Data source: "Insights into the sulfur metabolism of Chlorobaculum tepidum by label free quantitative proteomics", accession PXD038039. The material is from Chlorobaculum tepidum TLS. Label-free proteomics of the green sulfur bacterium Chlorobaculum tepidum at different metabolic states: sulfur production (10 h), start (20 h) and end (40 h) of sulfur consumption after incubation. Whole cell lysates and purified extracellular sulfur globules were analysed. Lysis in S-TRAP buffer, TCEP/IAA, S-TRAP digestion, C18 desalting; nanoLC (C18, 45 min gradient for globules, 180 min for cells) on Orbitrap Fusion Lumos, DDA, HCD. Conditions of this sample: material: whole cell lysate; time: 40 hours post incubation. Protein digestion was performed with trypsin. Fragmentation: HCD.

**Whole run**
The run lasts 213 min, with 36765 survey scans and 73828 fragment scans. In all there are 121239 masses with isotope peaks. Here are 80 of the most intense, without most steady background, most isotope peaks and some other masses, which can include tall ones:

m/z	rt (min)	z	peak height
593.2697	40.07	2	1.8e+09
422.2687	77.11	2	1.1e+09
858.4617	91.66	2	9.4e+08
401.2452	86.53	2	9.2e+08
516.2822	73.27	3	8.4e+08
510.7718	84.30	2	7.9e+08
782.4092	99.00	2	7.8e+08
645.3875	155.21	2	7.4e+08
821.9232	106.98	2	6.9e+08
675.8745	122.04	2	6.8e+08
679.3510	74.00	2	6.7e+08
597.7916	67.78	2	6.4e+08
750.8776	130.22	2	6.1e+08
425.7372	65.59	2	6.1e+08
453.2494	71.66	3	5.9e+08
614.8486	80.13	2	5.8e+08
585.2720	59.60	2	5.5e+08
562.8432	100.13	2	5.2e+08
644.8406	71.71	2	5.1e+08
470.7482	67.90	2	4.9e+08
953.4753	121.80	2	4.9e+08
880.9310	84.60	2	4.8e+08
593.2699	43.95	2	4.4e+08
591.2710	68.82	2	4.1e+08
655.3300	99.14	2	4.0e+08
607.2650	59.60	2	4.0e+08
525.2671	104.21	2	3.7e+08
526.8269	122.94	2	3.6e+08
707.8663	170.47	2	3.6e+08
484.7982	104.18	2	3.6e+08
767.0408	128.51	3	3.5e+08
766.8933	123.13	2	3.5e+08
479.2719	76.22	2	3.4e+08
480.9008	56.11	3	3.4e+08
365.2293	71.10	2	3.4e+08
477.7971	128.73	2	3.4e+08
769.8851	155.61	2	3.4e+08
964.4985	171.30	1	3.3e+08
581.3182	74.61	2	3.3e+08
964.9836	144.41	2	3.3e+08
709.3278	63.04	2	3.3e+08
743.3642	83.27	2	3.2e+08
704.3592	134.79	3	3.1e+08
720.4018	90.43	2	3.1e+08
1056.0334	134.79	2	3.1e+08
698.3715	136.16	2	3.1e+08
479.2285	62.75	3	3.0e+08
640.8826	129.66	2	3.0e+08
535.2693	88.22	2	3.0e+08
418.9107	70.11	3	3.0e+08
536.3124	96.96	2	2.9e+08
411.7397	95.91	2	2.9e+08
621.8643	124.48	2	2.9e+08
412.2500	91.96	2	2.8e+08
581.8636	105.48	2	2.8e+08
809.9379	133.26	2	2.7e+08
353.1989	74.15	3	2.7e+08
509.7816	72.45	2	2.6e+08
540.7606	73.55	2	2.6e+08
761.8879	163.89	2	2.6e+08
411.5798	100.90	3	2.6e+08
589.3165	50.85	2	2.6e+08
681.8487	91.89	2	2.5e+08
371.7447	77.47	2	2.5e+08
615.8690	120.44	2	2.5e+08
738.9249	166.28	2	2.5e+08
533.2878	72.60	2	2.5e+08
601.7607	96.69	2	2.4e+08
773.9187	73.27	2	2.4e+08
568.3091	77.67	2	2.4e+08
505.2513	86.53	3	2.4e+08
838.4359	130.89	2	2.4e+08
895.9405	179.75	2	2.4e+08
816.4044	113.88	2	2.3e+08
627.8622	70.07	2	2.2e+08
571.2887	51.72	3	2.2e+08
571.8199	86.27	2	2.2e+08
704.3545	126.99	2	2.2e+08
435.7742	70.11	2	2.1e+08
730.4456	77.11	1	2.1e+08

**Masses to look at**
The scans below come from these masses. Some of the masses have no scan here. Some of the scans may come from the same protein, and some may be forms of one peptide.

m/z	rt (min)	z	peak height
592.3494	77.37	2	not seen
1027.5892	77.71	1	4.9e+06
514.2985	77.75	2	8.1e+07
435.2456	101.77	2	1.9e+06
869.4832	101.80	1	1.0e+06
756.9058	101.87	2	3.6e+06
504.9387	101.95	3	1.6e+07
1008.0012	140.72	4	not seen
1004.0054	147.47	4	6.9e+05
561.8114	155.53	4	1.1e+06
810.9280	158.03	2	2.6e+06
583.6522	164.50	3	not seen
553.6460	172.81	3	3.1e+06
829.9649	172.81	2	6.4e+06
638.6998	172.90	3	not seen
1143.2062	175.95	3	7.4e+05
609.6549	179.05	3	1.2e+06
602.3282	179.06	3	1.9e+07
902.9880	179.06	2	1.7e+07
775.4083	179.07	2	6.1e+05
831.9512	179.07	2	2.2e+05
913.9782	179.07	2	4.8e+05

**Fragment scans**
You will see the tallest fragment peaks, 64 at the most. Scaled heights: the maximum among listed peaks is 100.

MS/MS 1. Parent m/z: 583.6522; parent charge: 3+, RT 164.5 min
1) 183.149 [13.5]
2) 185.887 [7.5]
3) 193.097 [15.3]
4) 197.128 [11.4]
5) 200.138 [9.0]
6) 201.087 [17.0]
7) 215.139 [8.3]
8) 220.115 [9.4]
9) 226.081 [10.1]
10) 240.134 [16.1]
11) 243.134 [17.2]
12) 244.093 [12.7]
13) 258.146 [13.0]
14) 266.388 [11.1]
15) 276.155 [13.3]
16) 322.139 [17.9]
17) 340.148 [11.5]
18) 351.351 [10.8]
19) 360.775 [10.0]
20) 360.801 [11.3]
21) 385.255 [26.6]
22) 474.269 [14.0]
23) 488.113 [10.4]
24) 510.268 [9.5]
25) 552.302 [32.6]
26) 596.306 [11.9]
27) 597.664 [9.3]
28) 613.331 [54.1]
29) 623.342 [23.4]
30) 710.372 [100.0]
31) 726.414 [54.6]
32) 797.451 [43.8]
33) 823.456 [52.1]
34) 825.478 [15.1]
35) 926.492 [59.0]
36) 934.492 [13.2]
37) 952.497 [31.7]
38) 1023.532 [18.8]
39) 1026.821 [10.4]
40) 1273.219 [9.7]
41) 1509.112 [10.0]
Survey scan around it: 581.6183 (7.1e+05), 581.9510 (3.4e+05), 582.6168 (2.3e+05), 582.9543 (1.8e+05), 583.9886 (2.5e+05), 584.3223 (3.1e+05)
First choice: KLQNELAELSAYLEK
Chance of being right: 99%
Assignments: 201.087 -> internal AE, 215.139 -> internal EL-CO, 226.081 -> internal NE-H2O, 243.134 -> internal EL, 244.093 -> internal NE, 258.146 -> y2-H2O, 276.155 -> y2, 322.139 -> internal SAY, 552.302 -> y4, 596.306 -> b5-NH3, 613.331 -> b5, 623.342 -> y5, 710.372 -> y6, 726.414 -> b6, 797.451 -> b7, 823.456 -> y7, 926.492 -> b8, 934.492 -> y8-H2O, 952.497 -> y8, 1023.532 -> y9

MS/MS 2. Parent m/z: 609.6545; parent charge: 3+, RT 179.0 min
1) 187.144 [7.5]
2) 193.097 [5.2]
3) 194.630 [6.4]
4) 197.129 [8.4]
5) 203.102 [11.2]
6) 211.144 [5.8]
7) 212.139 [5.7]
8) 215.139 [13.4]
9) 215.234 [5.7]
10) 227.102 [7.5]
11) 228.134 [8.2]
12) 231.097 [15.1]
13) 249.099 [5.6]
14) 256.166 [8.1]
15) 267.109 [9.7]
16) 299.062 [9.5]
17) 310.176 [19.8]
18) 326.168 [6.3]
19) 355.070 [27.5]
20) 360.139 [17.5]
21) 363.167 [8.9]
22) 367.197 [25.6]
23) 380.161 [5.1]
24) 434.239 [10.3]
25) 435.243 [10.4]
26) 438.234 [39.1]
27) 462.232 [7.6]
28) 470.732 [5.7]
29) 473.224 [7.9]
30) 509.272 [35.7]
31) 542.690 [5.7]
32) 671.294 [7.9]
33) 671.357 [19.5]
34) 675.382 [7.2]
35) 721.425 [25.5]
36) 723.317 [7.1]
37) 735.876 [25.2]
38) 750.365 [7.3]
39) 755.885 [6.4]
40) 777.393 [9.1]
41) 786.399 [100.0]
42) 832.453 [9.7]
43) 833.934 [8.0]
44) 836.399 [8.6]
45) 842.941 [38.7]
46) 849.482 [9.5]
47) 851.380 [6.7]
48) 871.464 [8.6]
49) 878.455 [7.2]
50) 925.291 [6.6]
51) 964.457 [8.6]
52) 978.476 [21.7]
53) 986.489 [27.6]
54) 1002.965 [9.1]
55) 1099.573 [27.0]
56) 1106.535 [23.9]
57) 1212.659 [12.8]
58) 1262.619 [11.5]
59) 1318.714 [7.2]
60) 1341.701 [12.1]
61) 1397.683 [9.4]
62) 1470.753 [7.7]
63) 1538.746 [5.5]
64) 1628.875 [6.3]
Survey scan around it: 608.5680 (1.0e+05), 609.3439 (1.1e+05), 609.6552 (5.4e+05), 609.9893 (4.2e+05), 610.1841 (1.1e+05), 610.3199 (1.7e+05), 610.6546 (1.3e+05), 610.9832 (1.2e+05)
First choice: AAITEEIIDQIVAAGYK with a sodium ion in place of a proton (+21.982 Da) (unlocalised)
Chance of being right: 90%
Assignments: 187.144 -> internal IT-CO, 197.129 -> internal IT-H2O, 203.102 -> internal TE-CO, 215.139 -> internal IT, 231.097 -> internal TE, 256.166 -> b3, 310.176 -> y2, 360.139 -> internal TEE, 363.167 -> internal AAGY, 367.197 -> y3, 438.234 -> y4, 473.224 -> internal ITEE, 509.272 -> y5, 671.357 -> y12++, 721.425 -> y7, 735.876 -> y13++, 777.393 -> y14-H2O++, 786.399 -> y14++, 832.453 -> y8-NH3, 833.934 -> y15-H2O++, 842.941 -> y15++, 849.482 -> y8, 878.455 -> y16++, 978.476 -> b9, 986.489 -> y9, 1099.573 -> y10, 1106.535 -> b10, 1212.659 -> y11, 1341.701 -> y12, 1470.753 -> y13

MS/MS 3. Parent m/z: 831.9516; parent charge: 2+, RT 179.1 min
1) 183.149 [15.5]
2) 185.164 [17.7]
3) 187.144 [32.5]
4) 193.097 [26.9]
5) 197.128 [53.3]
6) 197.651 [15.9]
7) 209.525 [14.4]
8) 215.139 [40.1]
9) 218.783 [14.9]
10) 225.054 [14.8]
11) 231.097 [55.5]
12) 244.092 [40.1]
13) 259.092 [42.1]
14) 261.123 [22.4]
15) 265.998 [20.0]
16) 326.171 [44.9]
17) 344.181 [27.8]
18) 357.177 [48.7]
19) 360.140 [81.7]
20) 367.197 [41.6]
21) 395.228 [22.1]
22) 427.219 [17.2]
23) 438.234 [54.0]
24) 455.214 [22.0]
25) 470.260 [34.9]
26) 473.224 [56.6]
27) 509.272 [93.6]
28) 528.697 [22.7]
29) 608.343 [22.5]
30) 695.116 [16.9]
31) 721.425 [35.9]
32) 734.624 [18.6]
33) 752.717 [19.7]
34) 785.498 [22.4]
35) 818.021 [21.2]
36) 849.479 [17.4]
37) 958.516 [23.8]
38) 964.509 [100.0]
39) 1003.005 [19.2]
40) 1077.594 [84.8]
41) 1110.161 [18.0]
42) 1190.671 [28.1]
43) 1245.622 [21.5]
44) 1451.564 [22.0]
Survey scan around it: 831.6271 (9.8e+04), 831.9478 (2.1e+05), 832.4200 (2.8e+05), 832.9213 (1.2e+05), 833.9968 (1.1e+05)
Compared with scan 2, this peptide measures about 164.05 Da lighter. The two peak together, so the shorter may have broken off the longer in the ion source. The peaks in common include that scan's y3, y4, y5, y7 and y8.
First choice: ITEEIIDQIVAAGYK
Chance of being right: 99%
Assignments: 187.144 -> a2, 197.128 -> b2-H2O, 215.139 -> b2, 231.097 -> internal TE, 244.092 -> internal DQ, 259.092 -> internal EE, 326.171 -> b3-H2O, 344.181 -> b3, 357.177 -> internal IDQ, 360.140 -> internal TEE, 367.197 -> y3, 438.234 -> y4, 455.214 -> b4-H2O, 470.260 -> internal IIDQ, 473.224 -> b4, 509.272 -> y5, 608.343 -> y6, 721.425 -> y7, 849.479 -> y8, 964.509 -> y9, 1077.594 -> y10, 1190.671 -> y11

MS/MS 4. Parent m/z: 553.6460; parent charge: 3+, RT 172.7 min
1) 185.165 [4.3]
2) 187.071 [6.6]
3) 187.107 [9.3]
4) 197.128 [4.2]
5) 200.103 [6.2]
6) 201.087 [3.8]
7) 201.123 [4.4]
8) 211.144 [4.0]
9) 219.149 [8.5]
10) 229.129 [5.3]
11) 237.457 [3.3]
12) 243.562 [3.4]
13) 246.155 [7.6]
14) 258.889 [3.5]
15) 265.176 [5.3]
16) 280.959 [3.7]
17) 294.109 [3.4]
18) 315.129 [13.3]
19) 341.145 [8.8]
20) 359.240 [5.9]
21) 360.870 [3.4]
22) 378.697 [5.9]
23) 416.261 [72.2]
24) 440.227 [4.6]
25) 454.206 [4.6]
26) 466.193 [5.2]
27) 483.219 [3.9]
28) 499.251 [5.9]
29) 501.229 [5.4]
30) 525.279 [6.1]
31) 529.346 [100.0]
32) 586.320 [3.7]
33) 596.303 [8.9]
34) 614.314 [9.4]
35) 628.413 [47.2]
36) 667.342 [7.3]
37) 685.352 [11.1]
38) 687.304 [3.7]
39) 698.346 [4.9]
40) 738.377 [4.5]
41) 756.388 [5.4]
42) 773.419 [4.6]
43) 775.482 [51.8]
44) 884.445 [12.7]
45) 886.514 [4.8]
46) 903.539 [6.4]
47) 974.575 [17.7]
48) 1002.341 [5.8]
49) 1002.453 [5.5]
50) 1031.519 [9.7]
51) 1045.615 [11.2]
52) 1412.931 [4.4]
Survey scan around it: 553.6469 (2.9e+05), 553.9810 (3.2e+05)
First choice: SVGEQLAAQFVIGLAR
Chance of being right: 99%
Assignments: 187.071 -> internal GE, 187.107 -> b2, 200.103 -> internal AQ, 229.129 -> y2-NH3, 246.155 -> y2, 265.176 -> y5++, 315.129 -> internal GEQ, 359.240 -> y3, 416.261 -> y4, 483.219 -> b5-H2O, 501.229 -> b5, 529.346 -> y5, 586.320 -> a6, 596.303 -> b6-H2O, 614.314 -> b6, 628.413 -> y6, 667.342 -> b7-H2O, 685.352 -> b7, 738.377 -> b8-H2O, 756.388 -> b8, 775.482 -> y7, 884.445 -> b9, 886.514 -> y8-NH3, 903.539 -> y8, 974.575 -> y9, 1031.519 -> b10, 1045.615 -> y10

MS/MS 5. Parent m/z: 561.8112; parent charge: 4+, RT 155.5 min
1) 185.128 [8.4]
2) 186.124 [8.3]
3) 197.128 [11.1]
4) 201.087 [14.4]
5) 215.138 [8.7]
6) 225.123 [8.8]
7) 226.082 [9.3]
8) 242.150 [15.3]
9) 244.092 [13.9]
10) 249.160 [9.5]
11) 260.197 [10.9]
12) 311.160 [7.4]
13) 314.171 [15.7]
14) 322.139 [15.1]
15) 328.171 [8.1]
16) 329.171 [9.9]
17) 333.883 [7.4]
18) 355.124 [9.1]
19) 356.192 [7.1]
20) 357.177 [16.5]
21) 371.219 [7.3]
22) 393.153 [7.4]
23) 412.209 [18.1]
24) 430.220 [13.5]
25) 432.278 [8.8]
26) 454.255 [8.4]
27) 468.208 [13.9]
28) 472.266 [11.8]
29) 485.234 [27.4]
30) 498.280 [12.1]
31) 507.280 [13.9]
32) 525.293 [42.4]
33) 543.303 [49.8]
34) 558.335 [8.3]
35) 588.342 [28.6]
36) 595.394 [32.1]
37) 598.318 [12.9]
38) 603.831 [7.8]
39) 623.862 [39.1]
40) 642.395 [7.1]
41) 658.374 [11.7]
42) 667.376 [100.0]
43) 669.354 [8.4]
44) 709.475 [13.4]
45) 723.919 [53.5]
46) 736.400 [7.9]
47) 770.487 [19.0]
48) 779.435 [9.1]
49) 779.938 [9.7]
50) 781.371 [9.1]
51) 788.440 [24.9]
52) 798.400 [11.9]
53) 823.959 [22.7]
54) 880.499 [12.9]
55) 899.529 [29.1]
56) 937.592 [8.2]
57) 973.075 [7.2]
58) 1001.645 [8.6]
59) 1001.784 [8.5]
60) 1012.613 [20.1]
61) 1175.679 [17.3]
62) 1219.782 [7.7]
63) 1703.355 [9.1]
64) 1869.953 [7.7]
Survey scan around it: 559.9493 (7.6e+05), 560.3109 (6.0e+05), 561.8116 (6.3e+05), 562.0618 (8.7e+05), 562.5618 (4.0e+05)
First choice: LQNELAELSAYLEKRPELK
Chance of being right: 99%
Assignments: 185.128 -> internal LA, 201.087 -> internal AE, 225.123 -> b2-NH3, 226.082 -> internal NE-H2O, 242.150 -> b2, 244.092 -> internal NE, 260.197 -> y2, 314.171 -> internal ELA, 322.139 -> internal SAY, 356.192 -> b3, 357.177 -> internal NEL, 468.208 -> b4-NH3, 485.234 -> b4, 588.342 -> y9++, 598.318 -> b5, 623.862 -> y10++, 642.395 -> y5, 658.374 -> y11-H2O++, 667.376 -> y11++, 669.354 -> b6, 723.919 -> y12++, 770.487 -> y6, 779.435 -> y13-H2O++, 779.938 -> y13-H2O++ isotope, 781.371 -> b7-NH3, 788.440 -> y13++, 798.400 -> b7, 823.959 -> y14++, 880.499 -> y15++, 899.529 -> y7, 1012.613 -> y8, 1175.679 -> y9

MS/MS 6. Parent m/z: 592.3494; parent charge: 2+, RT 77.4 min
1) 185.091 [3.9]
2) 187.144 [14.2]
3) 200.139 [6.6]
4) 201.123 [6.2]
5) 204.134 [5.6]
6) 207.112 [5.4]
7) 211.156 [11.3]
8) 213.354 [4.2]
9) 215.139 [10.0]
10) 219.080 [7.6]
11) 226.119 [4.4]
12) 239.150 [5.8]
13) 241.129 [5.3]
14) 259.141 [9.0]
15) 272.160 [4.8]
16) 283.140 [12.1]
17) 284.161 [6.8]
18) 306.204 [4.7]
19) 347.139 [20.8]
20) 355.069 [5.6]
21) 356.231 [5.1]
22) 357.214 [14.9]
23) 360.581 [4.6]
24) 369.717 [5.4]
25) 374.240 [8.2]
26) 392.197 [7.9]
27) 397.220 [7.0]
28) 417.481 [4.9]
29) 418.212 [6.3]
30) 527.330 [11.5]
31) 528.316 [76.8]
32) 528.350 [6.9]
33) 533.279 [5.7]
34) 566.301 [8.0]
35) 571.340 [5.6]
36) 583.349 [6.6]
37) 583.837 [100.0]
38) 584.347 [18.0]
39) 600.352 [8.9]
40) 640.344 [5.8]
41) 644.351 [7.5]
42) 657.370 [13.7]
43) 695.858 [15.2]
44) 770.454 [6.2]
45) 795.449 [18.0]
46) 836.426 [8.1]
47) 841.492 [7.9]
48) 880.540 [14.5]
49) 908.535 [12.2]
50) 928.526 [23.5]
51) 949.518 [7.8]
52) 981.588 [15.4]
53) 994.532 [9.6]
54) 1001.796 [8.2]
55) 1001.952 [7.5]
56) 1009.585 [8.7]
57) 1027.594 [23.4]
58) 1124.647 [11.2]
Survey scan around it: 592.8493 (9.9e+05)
First choice: RVSALGPGGLTR
Chance of being right: 99%
Assignments: 187.144 -> internal LT-CO, 215.139 -> internal LT, 239.150 -> b2-NH3, 259.141 -> y2-NH3, 272.160 -> internal SAL, 369.717 -> b8++, 397.220 -> b4-NH3, 527.330 -> b5, 583.349 -> prec-H2O++, 583.837 -> prec-NH3++, 584.347 -> b6, 600.352 -> y6, 640.344 -> y7-NH3, 657.370 -> y7, 770.454 -> y8, 795.449 -> b9, 841.492 -> y9, 880.540 -> a10, 908.535 -> b10, 928.526 -> y10, 981.588 -> a11, 1009.585 -> b11, 1027.594 -> y11

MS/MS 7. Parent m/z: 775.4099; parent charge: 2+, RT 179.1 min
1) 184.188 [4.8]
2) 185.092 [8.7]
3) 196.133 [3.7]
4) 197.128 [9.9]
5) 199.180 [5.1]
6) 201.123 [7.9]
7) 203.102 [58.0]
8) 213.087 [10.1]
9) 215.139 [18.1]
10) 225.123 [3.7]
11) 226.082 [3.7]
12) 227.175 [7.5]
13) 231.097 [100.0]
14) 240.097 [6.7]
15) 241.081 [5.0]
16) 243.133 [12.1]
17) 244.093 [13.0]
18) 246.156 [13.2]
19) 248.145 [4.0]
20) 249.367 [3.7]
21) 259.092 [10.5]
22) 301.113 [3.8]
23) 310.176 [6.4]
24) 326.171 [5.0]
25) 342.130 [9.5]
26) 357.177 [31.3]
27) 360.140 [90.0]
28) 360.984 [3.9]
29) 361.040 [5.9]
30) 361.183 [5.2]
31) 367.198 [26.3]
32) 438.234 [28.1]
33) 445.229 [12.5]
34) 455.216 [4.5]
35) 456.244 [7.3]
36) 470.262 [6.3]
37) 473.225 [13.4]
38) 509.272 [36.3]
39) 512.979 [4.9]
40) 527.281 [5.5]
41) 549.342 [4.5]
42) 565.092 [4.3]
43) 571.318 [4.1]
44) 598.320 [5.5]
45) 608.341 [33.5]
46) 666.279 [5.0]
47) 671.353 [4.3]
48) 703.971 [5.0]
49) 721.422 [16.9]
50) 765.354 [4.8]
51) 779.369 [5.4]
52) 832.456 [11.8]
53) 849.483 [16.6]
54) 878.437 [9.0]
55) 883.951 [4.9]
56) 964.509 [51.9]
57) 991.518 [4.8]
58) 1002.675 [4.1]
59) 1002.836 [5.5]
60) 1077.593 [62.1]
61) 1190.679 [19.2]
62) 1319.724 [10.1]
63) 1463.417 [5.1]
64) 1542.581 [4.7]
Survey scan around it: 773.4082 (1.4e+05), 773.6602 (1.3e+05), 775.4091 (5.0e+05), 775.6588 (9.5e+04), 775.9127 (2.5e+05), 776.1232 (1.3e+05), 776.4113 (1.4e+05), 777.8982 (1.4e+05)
Compared with scan 3, the neutral mass is about 113.08 Da lighter. The two peak together, so the shorter may have broken off the longer in the ion source. Shared peaks include that scan's y4, y5, y6, y7, y8, y9, y10 and y11. Moved by the same mass: that scan's b3 to 231.097 (b2 here), b4 to 360.140 (b3 here).
First choice: TEEIIDQIVAAGYK
Chance of being right: 99%
Assignments: 199.180 -> internal II-CO, 203.102 -> a2, 213.087 -> b2-H2O, 215.139 -> internal EI-CO, 225.123 -> internal EI-H2O, 227.175 -> internal II, 231.097 -> b2, 241.081 -> internal EE-H2O, 243.133 -> internal EI, 244.093 -> internal DQ, 259.092 -> internal EE, 310.176 -> y2, 342.130 -> b3-H2O, 357.177 -> internal IDQ, 360.140 -> b3, 367.198 -> y3, 438.234 -> y4, 445.229 -> a4, 455.216 -> b4-H2O, 456.244 -> internal DQIV, 470.262 -> internal IIDQ, 473.225 -> b4, 509.272 -> y5, 608.341 -> y6, 721.422 -> y7, 832.456 -> y8-NH3, 849.483 -> y8, 964.509 -> y9, 1077.593 -> y10, 1190.679 -> y11, 1319.724 -> y12

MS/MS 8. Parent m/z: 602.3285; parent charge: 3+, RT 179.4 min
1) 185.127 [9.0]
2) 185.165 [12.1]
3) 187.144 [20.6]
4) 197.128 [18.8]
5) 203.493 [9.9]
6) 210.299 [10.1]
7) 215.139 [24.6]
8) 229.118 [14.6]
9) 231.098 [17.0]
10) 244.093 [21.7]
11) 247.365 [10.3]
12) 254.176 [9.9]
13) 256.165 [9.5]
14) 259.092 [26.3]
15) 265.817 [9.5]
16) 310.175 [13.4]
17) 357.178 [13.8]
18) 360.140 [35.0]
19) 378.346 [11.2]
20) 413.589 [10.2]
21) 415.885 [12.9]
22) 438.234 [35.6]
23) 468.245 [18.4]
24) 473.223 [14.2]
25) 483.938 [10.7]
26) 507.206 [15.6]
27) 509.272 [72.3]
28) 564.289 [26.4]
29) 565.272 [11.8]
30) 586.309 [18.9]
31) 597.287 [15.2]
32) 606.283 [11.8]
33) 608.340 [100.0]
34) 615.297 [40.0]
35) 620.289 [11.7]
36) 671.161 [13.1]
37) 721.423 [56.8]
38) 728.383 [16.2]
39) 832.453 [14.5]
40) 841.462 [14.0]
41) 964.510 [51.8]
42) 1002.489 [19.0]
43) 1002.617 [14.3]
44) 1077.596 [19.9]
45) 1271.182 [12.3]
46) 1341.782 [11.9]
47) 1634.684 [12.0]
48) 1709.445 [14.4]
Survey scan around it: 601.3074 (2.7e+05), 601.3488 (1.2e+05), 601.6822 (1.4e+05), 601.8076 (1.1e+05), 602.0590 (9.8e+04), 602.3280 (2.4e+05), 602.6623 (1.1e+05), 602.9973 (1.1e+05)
Against scan 2, the neutral mass is about 21.98 Da lighter. Shared peaks include scan 2's b3, y2, y4, y5 and y7. Shifted by that mass: that scan's y9 to 964.510, y10 to 1077.596.
First choice: AAITEEIIDQIVAAGYK
Chance of being right: 99%
Assignments: 185.127 -> internal AI, 187.144 -> internal IT-CO, 197.128 -> internal IT-H2O, 215.139 -> internal IT, 229.118 -> internal ID, 231.098 -> internal TE, 244.093 -> internal DQ, 256.165 -> b3, 259.092 -> internal EE, 310.175 -> y2, 357.178 -> internal IDQ, 360.140 -> internal TEE, 438.234 -> y4, 468.245 -> b5-H2O, 473.223 -> internal ITEE, 509.272 -> y5, 597.287 -> b6-H2O, 608.340 -> y6, 615.297 -> b6, 721.423 -> y7, 728.383 -> b7, 832.453 -> y8-NH3, 841.462 -> b8, 964.510 -> y9, 1077.596 -> y10

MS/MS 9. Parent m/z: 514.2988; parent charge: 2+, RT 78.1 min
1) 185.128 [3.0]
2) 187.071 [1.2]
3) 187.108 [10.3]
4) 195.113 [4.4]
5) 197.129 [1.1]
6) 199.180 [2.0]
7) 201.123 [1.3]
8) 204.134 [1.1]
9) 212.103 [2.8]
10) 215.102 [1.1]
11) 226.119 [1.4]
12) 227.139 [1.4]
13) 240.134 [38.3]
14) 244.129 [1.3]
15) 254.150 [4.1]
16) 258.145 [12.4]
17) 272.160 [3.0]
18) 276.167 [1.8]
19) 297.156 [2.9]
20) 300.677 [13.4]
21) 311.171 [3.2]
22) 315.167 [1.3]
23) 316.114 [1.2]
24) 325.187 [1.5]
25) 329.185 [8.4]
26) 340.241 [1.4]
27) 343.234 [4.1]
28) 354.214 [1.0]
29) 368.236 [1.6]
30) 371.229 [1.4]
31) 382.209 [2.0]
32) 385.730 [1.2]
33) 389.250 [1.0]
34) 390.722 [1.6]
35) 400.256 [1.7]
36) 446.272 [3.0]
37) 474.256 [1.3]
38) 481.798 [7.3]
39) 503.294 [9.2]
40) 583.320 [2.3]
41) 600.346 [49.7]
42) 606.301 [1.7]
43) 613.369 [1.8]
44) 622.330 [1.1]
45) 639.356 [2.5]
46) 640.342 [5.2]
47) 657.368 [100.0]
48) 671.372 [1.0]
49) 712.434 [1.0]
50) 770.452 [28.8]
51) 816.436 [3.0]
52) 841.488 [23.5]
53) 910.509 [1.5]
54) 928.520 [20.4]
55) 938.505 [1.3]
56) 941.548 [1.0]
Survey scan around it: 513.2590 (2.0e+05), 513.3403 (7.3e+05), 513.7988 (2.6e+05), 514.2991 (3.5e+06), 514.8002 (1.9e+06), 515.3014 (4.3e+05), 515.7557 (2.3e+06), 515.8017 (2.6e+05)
Compared with scan 6, the neutral mass is about 156.10 Da lighter. The peaks in common include scan 6's y6, y7, y8, y9 and y10. Shifted by that mass: scan 6's b5 to 371.229 (b4 here).
First choice: VSALGPGGLTR
Chance of being right: 99%
Assignments: 185.128 -> internal AL, 187.108 -> b2, 212.103 -> internal GPG, 240.134 -> b3-H2O, 254.150 -> internal SAL-H2O, 258.145 -> b3, 272.160 -> internal SAL, 276.167 -> y2, 300.677 -> y6++, 325.187 -> internal LGPG, 329.185 -> y7++, 343.234 -> a4, 371.229 -> b4, 385.730 -> y8++, 389.250 -> y3, 446.272 -> y4, 503.294 -> y5, 583.320 -> y6-NH3, 600.346 -> y6, 640.342 -> y7-NH3, 657.368 -> y7, 770.452 -> y8, 841.488 -> y9, 910.509 -> y10-H2O, 928.520 -> y10

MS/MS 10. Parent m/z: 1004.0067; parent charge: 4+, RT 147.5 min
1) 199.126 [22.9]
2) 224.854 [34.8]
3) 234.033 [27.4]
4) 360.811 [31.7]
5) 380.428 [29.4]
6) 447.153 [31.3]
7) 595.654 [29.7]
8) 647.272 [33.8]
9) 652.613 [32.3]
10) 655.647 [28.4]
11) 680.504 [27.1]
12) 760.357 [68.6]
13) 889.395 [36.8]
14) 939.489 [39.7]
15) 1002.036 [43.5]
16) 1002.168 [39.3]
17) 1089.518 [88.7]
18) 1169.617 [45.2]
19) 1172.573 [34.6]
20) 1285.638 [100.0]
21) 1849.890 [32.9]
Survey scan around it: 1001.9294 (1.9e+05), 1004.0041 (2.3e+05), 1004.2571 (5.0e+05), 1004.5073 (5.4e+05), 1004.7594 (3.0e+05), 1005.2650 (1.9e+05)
First choice: VVENGQVTDKVVMLSAEDEENKITVPVSIELDENNR
Chance of being right: 60%
Assignments: 647.272 -> y5, 760.357 -> y6, 889.395 -> y7, 1089.518 -> y9, 1169.617 -> b11, 1285.638 -> y11

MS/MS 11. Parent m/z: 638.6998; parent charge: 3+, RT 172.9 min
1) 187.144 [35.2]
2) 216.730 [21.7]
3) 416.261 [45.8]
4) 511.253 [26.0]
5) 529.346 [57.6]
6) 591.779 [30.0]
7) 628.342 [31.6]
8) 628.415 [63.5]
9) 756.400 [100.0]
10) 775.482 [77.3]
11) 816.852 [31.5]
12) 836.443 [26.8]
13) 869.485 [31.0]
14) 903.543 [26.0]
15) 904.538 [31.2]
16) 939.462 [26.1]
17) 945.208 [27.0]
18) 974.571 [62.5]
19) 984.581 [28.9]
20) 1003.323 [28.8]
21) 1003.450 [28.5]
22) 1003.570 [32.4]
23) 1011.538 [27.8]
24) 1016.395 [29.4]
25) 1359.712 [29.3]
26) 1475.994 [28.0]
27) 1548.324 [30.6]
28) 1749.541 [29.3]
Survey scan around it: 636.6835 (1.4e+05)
Against scan 4, this peptide measures about 255.16 Da heavier. The peaks in common include that scan's y4, y5, y6, y7, y8 and y9. Shifted by that mass: that scan's b5 to 756.400 (b7 here), b6 to 869.485 (b8 here).
First choice: VRSVGEQLAAQFVIGLAR
Chance of being right: 99%
Assignments: 416.261 -> y4, 529.346 -> y5, 628.342 -> b6, 628.415 -> y6, 756.400 -> b7, 775.482 -> y7, 869.485 -> b8, 903.543 -> y8, 974.571 -> y9

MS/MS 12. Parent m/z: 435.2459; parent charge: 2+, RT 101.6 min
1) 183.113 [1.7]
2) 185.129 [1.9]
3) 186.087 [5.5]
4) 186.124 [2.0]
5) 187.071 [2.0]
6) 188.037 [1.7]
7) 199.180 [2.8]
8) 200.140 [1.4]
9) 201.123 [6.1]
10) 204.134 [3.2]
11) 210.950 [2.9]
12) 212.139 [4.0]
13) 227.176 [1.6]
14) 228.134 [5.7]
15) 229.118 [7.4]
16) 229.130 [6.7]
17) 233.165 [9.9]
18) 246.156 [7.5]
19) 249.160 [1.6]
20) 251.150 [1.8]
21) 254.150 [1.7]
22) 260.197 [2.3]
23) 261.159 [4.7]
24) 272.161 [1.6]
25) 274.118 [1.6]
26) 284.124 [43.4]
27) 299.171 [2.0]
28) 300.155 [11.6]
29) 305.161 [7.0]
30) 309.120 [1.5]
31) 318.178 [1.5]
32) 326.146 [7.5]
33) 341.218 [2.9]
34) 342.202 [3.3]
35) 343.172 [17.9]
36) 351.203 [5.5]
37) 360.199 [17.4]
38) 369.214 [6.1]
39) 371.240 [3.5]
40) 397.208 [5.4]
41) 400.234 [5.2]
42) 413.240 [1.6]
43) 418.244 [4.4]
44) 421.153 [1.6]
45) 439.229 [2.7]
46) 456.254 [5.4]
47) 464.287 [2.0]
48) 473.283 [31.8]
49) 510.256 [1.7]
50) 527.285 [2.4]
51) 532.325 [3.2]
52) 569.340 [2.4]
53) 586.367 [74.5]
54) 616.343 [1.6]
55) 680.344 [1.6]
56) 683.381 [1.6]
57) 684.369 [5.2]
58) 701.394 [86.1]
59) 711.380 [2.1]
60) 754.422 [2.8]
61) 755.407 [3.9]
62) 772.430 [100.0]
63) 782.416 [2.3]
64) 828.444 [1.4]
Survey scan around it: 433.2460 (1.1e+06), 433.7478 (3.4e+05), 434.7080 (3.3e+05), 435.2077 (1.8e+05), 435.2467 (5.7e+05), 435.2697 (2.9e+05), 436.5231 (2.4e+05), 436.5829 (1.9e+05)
First choice: PADLINAR
Chance of being right: 99%
Assignments: 186.087 -> internal NA, 187.071 -> internal AD, 199.180 -> internal LI-CO, 200.140 -> internal IN-CO, 201.123 -> internal DL-CO, 227.176 -> internal LI, 228.134 -> internal IN, 229.118 -> internal DL, 229.130 -> y2-NH3, 246.156 -> y2, 284.124 -> b3, 299.171 -> internal INA, 300.155 -> internal ADL, 341.218 -> internal LIN, 342.202 -> internal DLI, 343.172 -> y3-NH3, 351.203 -> y6++, 360.199 -> y3, 369.214 -> a4, 397.208 -> b4, 413.240 -> internal ADLI, 456.254 -> y4-NH3, 473.283 -> y4, 569.340 -> y5-NH3, 586.367 -> y5, 683.381 -> y6-H2O, 684.369 -> y6-NH3, 701.394 -> y6, 754.422 -> y7-H2O, 755.407 -> y7-NH3, 772.430 -> y7

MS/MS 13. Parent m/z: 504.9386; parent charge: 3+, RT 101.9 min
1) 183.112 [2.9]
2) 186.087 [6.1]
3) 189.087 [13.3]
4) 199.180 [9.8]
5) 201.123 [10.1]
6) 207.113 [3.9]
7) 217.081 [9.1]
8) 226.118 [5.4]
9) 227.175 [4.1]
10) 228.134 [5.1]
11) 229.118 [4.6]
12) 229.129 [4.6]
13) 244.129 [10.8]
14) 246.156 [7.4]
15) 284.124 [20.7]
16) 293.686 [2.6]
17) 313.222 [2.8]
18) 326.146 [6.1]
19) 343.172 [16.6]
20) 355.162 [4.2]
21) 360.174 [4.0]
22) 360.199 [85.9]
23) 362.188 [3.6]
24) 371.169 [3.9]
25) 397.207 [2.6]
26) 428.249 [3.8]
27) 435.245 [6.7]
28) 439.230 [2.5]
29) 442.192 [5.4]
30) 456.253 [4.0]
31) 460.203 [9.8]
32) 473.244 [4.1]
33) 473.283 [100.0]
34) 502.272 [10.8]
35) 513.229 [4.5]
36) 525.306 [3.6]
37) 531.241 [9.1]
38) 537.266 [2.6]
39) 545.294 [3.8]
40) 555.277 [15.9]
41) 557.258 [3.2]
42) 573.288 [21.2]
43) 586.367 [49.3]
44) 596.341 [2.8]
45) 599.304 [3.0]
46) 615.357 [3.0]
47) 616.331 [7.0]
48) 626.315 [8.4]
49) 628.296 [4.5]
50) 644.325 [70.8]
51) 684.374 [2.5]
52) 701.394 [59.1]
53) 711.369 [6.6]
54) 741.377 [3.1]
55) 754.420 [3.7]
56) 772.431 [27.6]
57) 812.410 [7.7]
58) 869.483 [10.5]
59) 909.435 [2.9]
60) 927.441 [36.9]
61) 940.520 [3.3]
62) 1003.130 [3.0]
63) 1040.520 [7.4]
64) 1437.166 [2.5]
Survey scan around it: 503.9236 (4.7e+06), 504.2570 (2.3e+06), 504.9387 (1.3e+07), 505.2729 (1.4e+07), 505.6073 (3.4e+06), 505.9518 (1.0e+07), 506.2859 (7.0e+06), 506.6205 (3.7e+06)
Compared with scan 12, this peptide measures about 643.32 Da heavier. Shared peaks include that scan's y2, y3, y4, y5, y6 and y7. Shifted by that mass: that scan's b3 to 927.441 (b9 here), b4 to 1040.520 (b10 here).
First choice: DTDKIAPADLINAR
Chance of being right: 99%
Assignments: 186.087 -> internal NA, 189.087 -> a2, 199.180 -> internal LI-CO, 201.123 -> internal DL-CO, 217.081 -> b2, 227.175 -> internal LI, 228.134 -> internal IN, 229.118 -> internal DL, 229.129 -> y2-NH3, 244.129 -> internal DK, 246.156 -> y2, 284.124 -> internal PAD, 293.686 -> y5++, 313.222 -> internal KIA, 343.172 -> y3-NH3, 355.162 -> internal APAD, 360.199 -> y3, 362.188 -> b7-H2O++, 397.207 -> internal PADL, 428.249 -> internal DKIA, 435.245 -> y8++, 442.192 -> b4-H2O, 456.253 -> y4-NH3, 460.203 -> b4, 473.283 -> y4, 545.294 -> a5, 555.277 -> b5-H2O, 573.288 -> b5, 586.367 -> y5, 616.331 -> a6, 626.315 -> b6-H2O, 644.325 -> b6, 684.374 -> y6-NH3, 701.394 -> y6, 741.377 -> b7, 754.420 -> y7-H2O, 772.431 -> y7, 812.410 -> b8, 869.483 -> y8, 909.435 -> b9-H2O, 927.441 -> b9, 940.520 -> y9, 1040.520 -> b10

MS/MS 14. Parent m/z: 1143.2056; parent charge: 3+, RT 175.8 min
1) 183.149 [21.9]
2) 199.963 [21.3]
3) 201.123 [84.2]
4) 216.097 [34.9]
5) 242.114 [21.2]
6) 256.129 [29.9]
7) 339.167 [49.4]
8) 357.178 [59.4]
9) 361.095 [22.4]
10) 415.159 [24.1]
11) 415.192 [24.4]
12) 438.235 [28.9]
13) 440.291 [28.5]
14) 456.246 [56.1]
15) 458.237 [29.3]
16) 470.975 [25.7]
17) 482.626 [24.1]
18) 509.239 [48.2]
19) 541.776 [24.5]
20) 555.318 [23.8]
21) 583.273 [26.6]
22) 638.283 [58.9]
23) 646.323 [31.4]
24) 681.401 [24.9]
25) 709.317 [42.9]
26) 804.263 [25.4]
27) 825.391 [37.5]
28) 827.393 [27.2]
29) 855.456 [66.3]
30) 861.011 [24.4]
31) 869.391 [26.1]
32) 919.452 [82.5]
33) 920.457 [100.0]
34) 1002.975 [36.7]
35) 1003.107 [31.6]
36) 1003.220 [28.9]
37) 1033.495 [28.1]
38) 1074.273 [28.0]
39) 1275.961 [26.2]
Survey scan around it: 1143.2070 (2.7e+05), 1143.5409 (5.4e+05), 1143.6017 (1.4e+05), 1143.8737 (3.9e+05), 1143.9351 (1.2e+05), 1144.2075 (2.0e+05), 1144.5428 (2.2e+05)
First choice: TVSSVVSSFFATSQLSQFM(ox)DQTNPLAEM(ox)TNK
Chance of being right: 60%
Assignments: 201.123 -> b2, 357.178 -> b4-H2O, 456.246 -> b5-H2O, 509.239 -> y4, 555.318 -> b6-H2O, 638.283 -> y5, 709.317 -> y6, 855.456 -> y8-CH4SO, 919.452 -> y8, 1033.495 -> y9

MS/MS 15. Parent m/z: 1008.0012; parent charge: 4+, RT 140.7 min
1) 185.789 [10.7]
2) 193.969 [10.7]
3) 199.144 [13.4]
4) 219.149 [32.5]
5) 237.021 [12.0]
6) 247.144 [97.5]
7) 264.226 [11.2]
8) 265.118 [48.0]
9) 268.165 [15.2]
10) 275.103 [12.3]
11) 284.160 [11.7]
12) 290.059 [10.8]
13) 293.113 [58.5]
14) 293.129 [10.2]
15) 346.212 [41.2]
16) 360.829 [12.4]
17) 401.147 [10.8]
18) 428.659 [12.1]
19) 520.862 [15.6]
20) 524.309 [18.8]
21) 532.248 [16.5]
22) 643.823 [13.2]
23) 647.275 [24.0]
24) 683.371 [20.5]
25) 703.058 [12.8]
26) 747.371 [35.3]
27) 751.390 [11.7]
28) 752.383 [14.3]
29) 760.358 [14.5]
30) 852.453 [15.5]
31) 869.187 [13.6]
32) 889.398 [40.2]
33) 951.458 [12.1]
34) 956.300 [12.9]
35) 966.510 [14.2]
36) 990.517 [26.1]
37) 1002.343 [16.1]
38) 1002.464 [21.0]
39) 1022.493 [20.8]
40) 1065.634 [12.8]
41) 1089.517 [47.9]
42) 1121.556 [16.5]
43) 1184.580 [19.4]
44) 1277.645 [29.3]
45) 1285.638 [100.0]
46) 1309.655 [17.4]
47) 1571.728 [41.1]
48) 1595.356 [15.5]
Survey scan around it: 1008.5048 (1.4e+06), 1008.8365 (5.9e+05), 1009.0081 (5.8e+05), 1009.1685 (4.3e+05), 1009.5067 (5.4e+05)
First choice: VVENGQVTDKVVM(ox)LSAEDEENKITVPVSIELDENNR
Chance of being right: 60%
Assignments: 199.144 -> b2, 284.160 -> internal PVS, 532.248 -> y4, 647.275 -> y5, 760.358 -> y6, 889.398 -> y7, 1089.517 -> y9, 1285.638 -> y11
Another precursor seems to contribute: VFVVGGGDTAM(ox)EEALYLTK, 2+, precursor 1008.51. Ions: 247.144 -> b2, 346.212 -> b3, 524.309 -> y4, 966.510 -> y8, 1184.580 -> y10, 1571.728 -> y15

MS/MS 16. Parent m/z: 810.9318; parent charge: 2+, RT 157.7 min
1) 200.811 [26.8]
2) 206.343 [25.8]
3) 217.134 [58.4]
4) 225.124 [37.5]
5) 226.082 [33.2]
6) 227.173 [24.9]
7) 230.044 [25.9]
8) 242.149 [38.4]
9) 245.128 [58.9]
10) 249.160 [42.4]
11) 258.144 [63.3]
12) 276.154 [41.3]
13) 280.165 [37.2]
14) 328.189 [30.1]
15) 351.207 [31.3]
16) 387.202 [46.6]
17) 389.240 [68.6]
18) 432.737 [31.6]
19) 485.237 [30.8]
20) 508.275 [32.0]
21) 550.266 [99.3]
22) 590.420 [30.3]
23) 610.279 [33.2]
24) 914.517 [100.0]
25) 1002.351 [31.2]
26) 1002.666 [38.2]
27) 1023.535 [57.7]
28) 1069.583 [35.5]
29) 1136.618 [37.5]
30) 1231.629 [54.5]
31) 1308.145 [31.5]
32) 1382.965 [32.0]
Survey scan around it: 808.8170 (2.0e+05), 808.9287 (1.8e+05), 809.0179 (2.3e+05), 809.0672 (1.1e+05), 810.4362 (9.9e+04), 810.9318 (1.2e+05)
Relative to scan 1, this peptide measures about 128.09 Da lighter. Shared peaks include scan 1's y2 and y9. Moved by the same mass: scan 1's b5 to 485.237 (b4 here).
First choice: LQNELAELSAYLEK
Chance of being right: 90%
Assignments: 225.124 -> b2-NH3, 242.149 -> b2, 258.144 -> y2-H2O, 276.154 -> y2, 389.240 -> y3, 485.237 -> b4, 1023.535 -> y9, 1136.618 -> y10

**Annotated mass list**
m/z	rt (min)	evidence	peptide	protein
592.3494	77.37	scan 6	RVSALGPGGLTR	rpoB
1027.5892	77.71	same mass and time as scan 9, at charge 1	VSALGPGGLTR	rpoB
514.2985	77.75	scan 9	VSALGPGGLTR	rpoB
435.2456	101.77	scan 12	PADLINAR	rpoB
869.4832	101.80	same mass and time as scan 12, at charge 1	PADLINAR	rpoB
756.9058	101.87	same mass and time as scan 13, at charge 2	DTDKIAPADLINAR	rpoB
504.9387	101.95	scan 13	DTDKIAPADLINAR	rpoB
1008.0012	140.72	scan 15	VVENGQVTDKVVM(ox)LSAEDEENKITVPVSIELDENNR (uncertain)	rpoB, if the peptide is right
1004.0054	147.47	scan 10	VVENGQVTDKVVMLSAEDEENKITVPVSIELDENNR (uncertain)	rpoB, if the peptide is right
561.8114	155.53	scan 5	LQNELAELSAYLEKRPELK	rpoB
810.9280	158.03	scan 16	LQNELAELSAYLEK	rpoB
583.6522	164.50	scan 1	KLQNELAELSAYLEK	rpoB
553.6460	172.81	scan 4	SVGEQLAAQFVIGLAR	rpoB
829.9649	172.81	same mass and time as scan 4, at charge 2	SVGEQLAAQFVIGLAR	rpoB
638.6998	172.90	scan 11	VRSVGEQLAAQFVIGLAR	rpoB
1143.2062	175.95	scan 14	TVSSVVSSFFATSQLSQFM(ox)DQTNPLAEM(ox)TNK (uncertain)	rpoB, if the peptide is right
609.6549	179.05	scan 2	AAITEEIIDQIVAAGYK, carrying a sodium ion in place of a proton (+21.982 Da) at an undetermined site	rpoB
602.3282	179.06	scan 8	AAITEEIIDQIVAAGYK	rpoB
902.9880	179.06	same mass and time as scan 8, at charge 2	AAITEEIIDQIVAAGYK	rpoB
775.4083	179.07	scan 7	TEEIIDQIVAAGYK	rpoB
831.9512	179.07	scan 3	ITEEIIDQIVAAGYK	rpoB
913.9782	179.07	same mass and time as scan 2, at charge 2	AAITEEIIDQIVAAGYK + a sodium ion in place of a proton (+21.982 Da) (site open)	rpoB

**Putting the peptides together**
- Scans 1, 2, 3, 4, 5, 6, 7, 8, 9, 11, 12, 13 and 16: 12 peptides of DNA-directed RNA polymerase subunit beta (rpoB, Q8KG15). These scans cover residues 264-280, 360-379, 441-458, 471-484 and 517-528 of its 1303 residues. Scans 10, 14 and 15 may belong here too.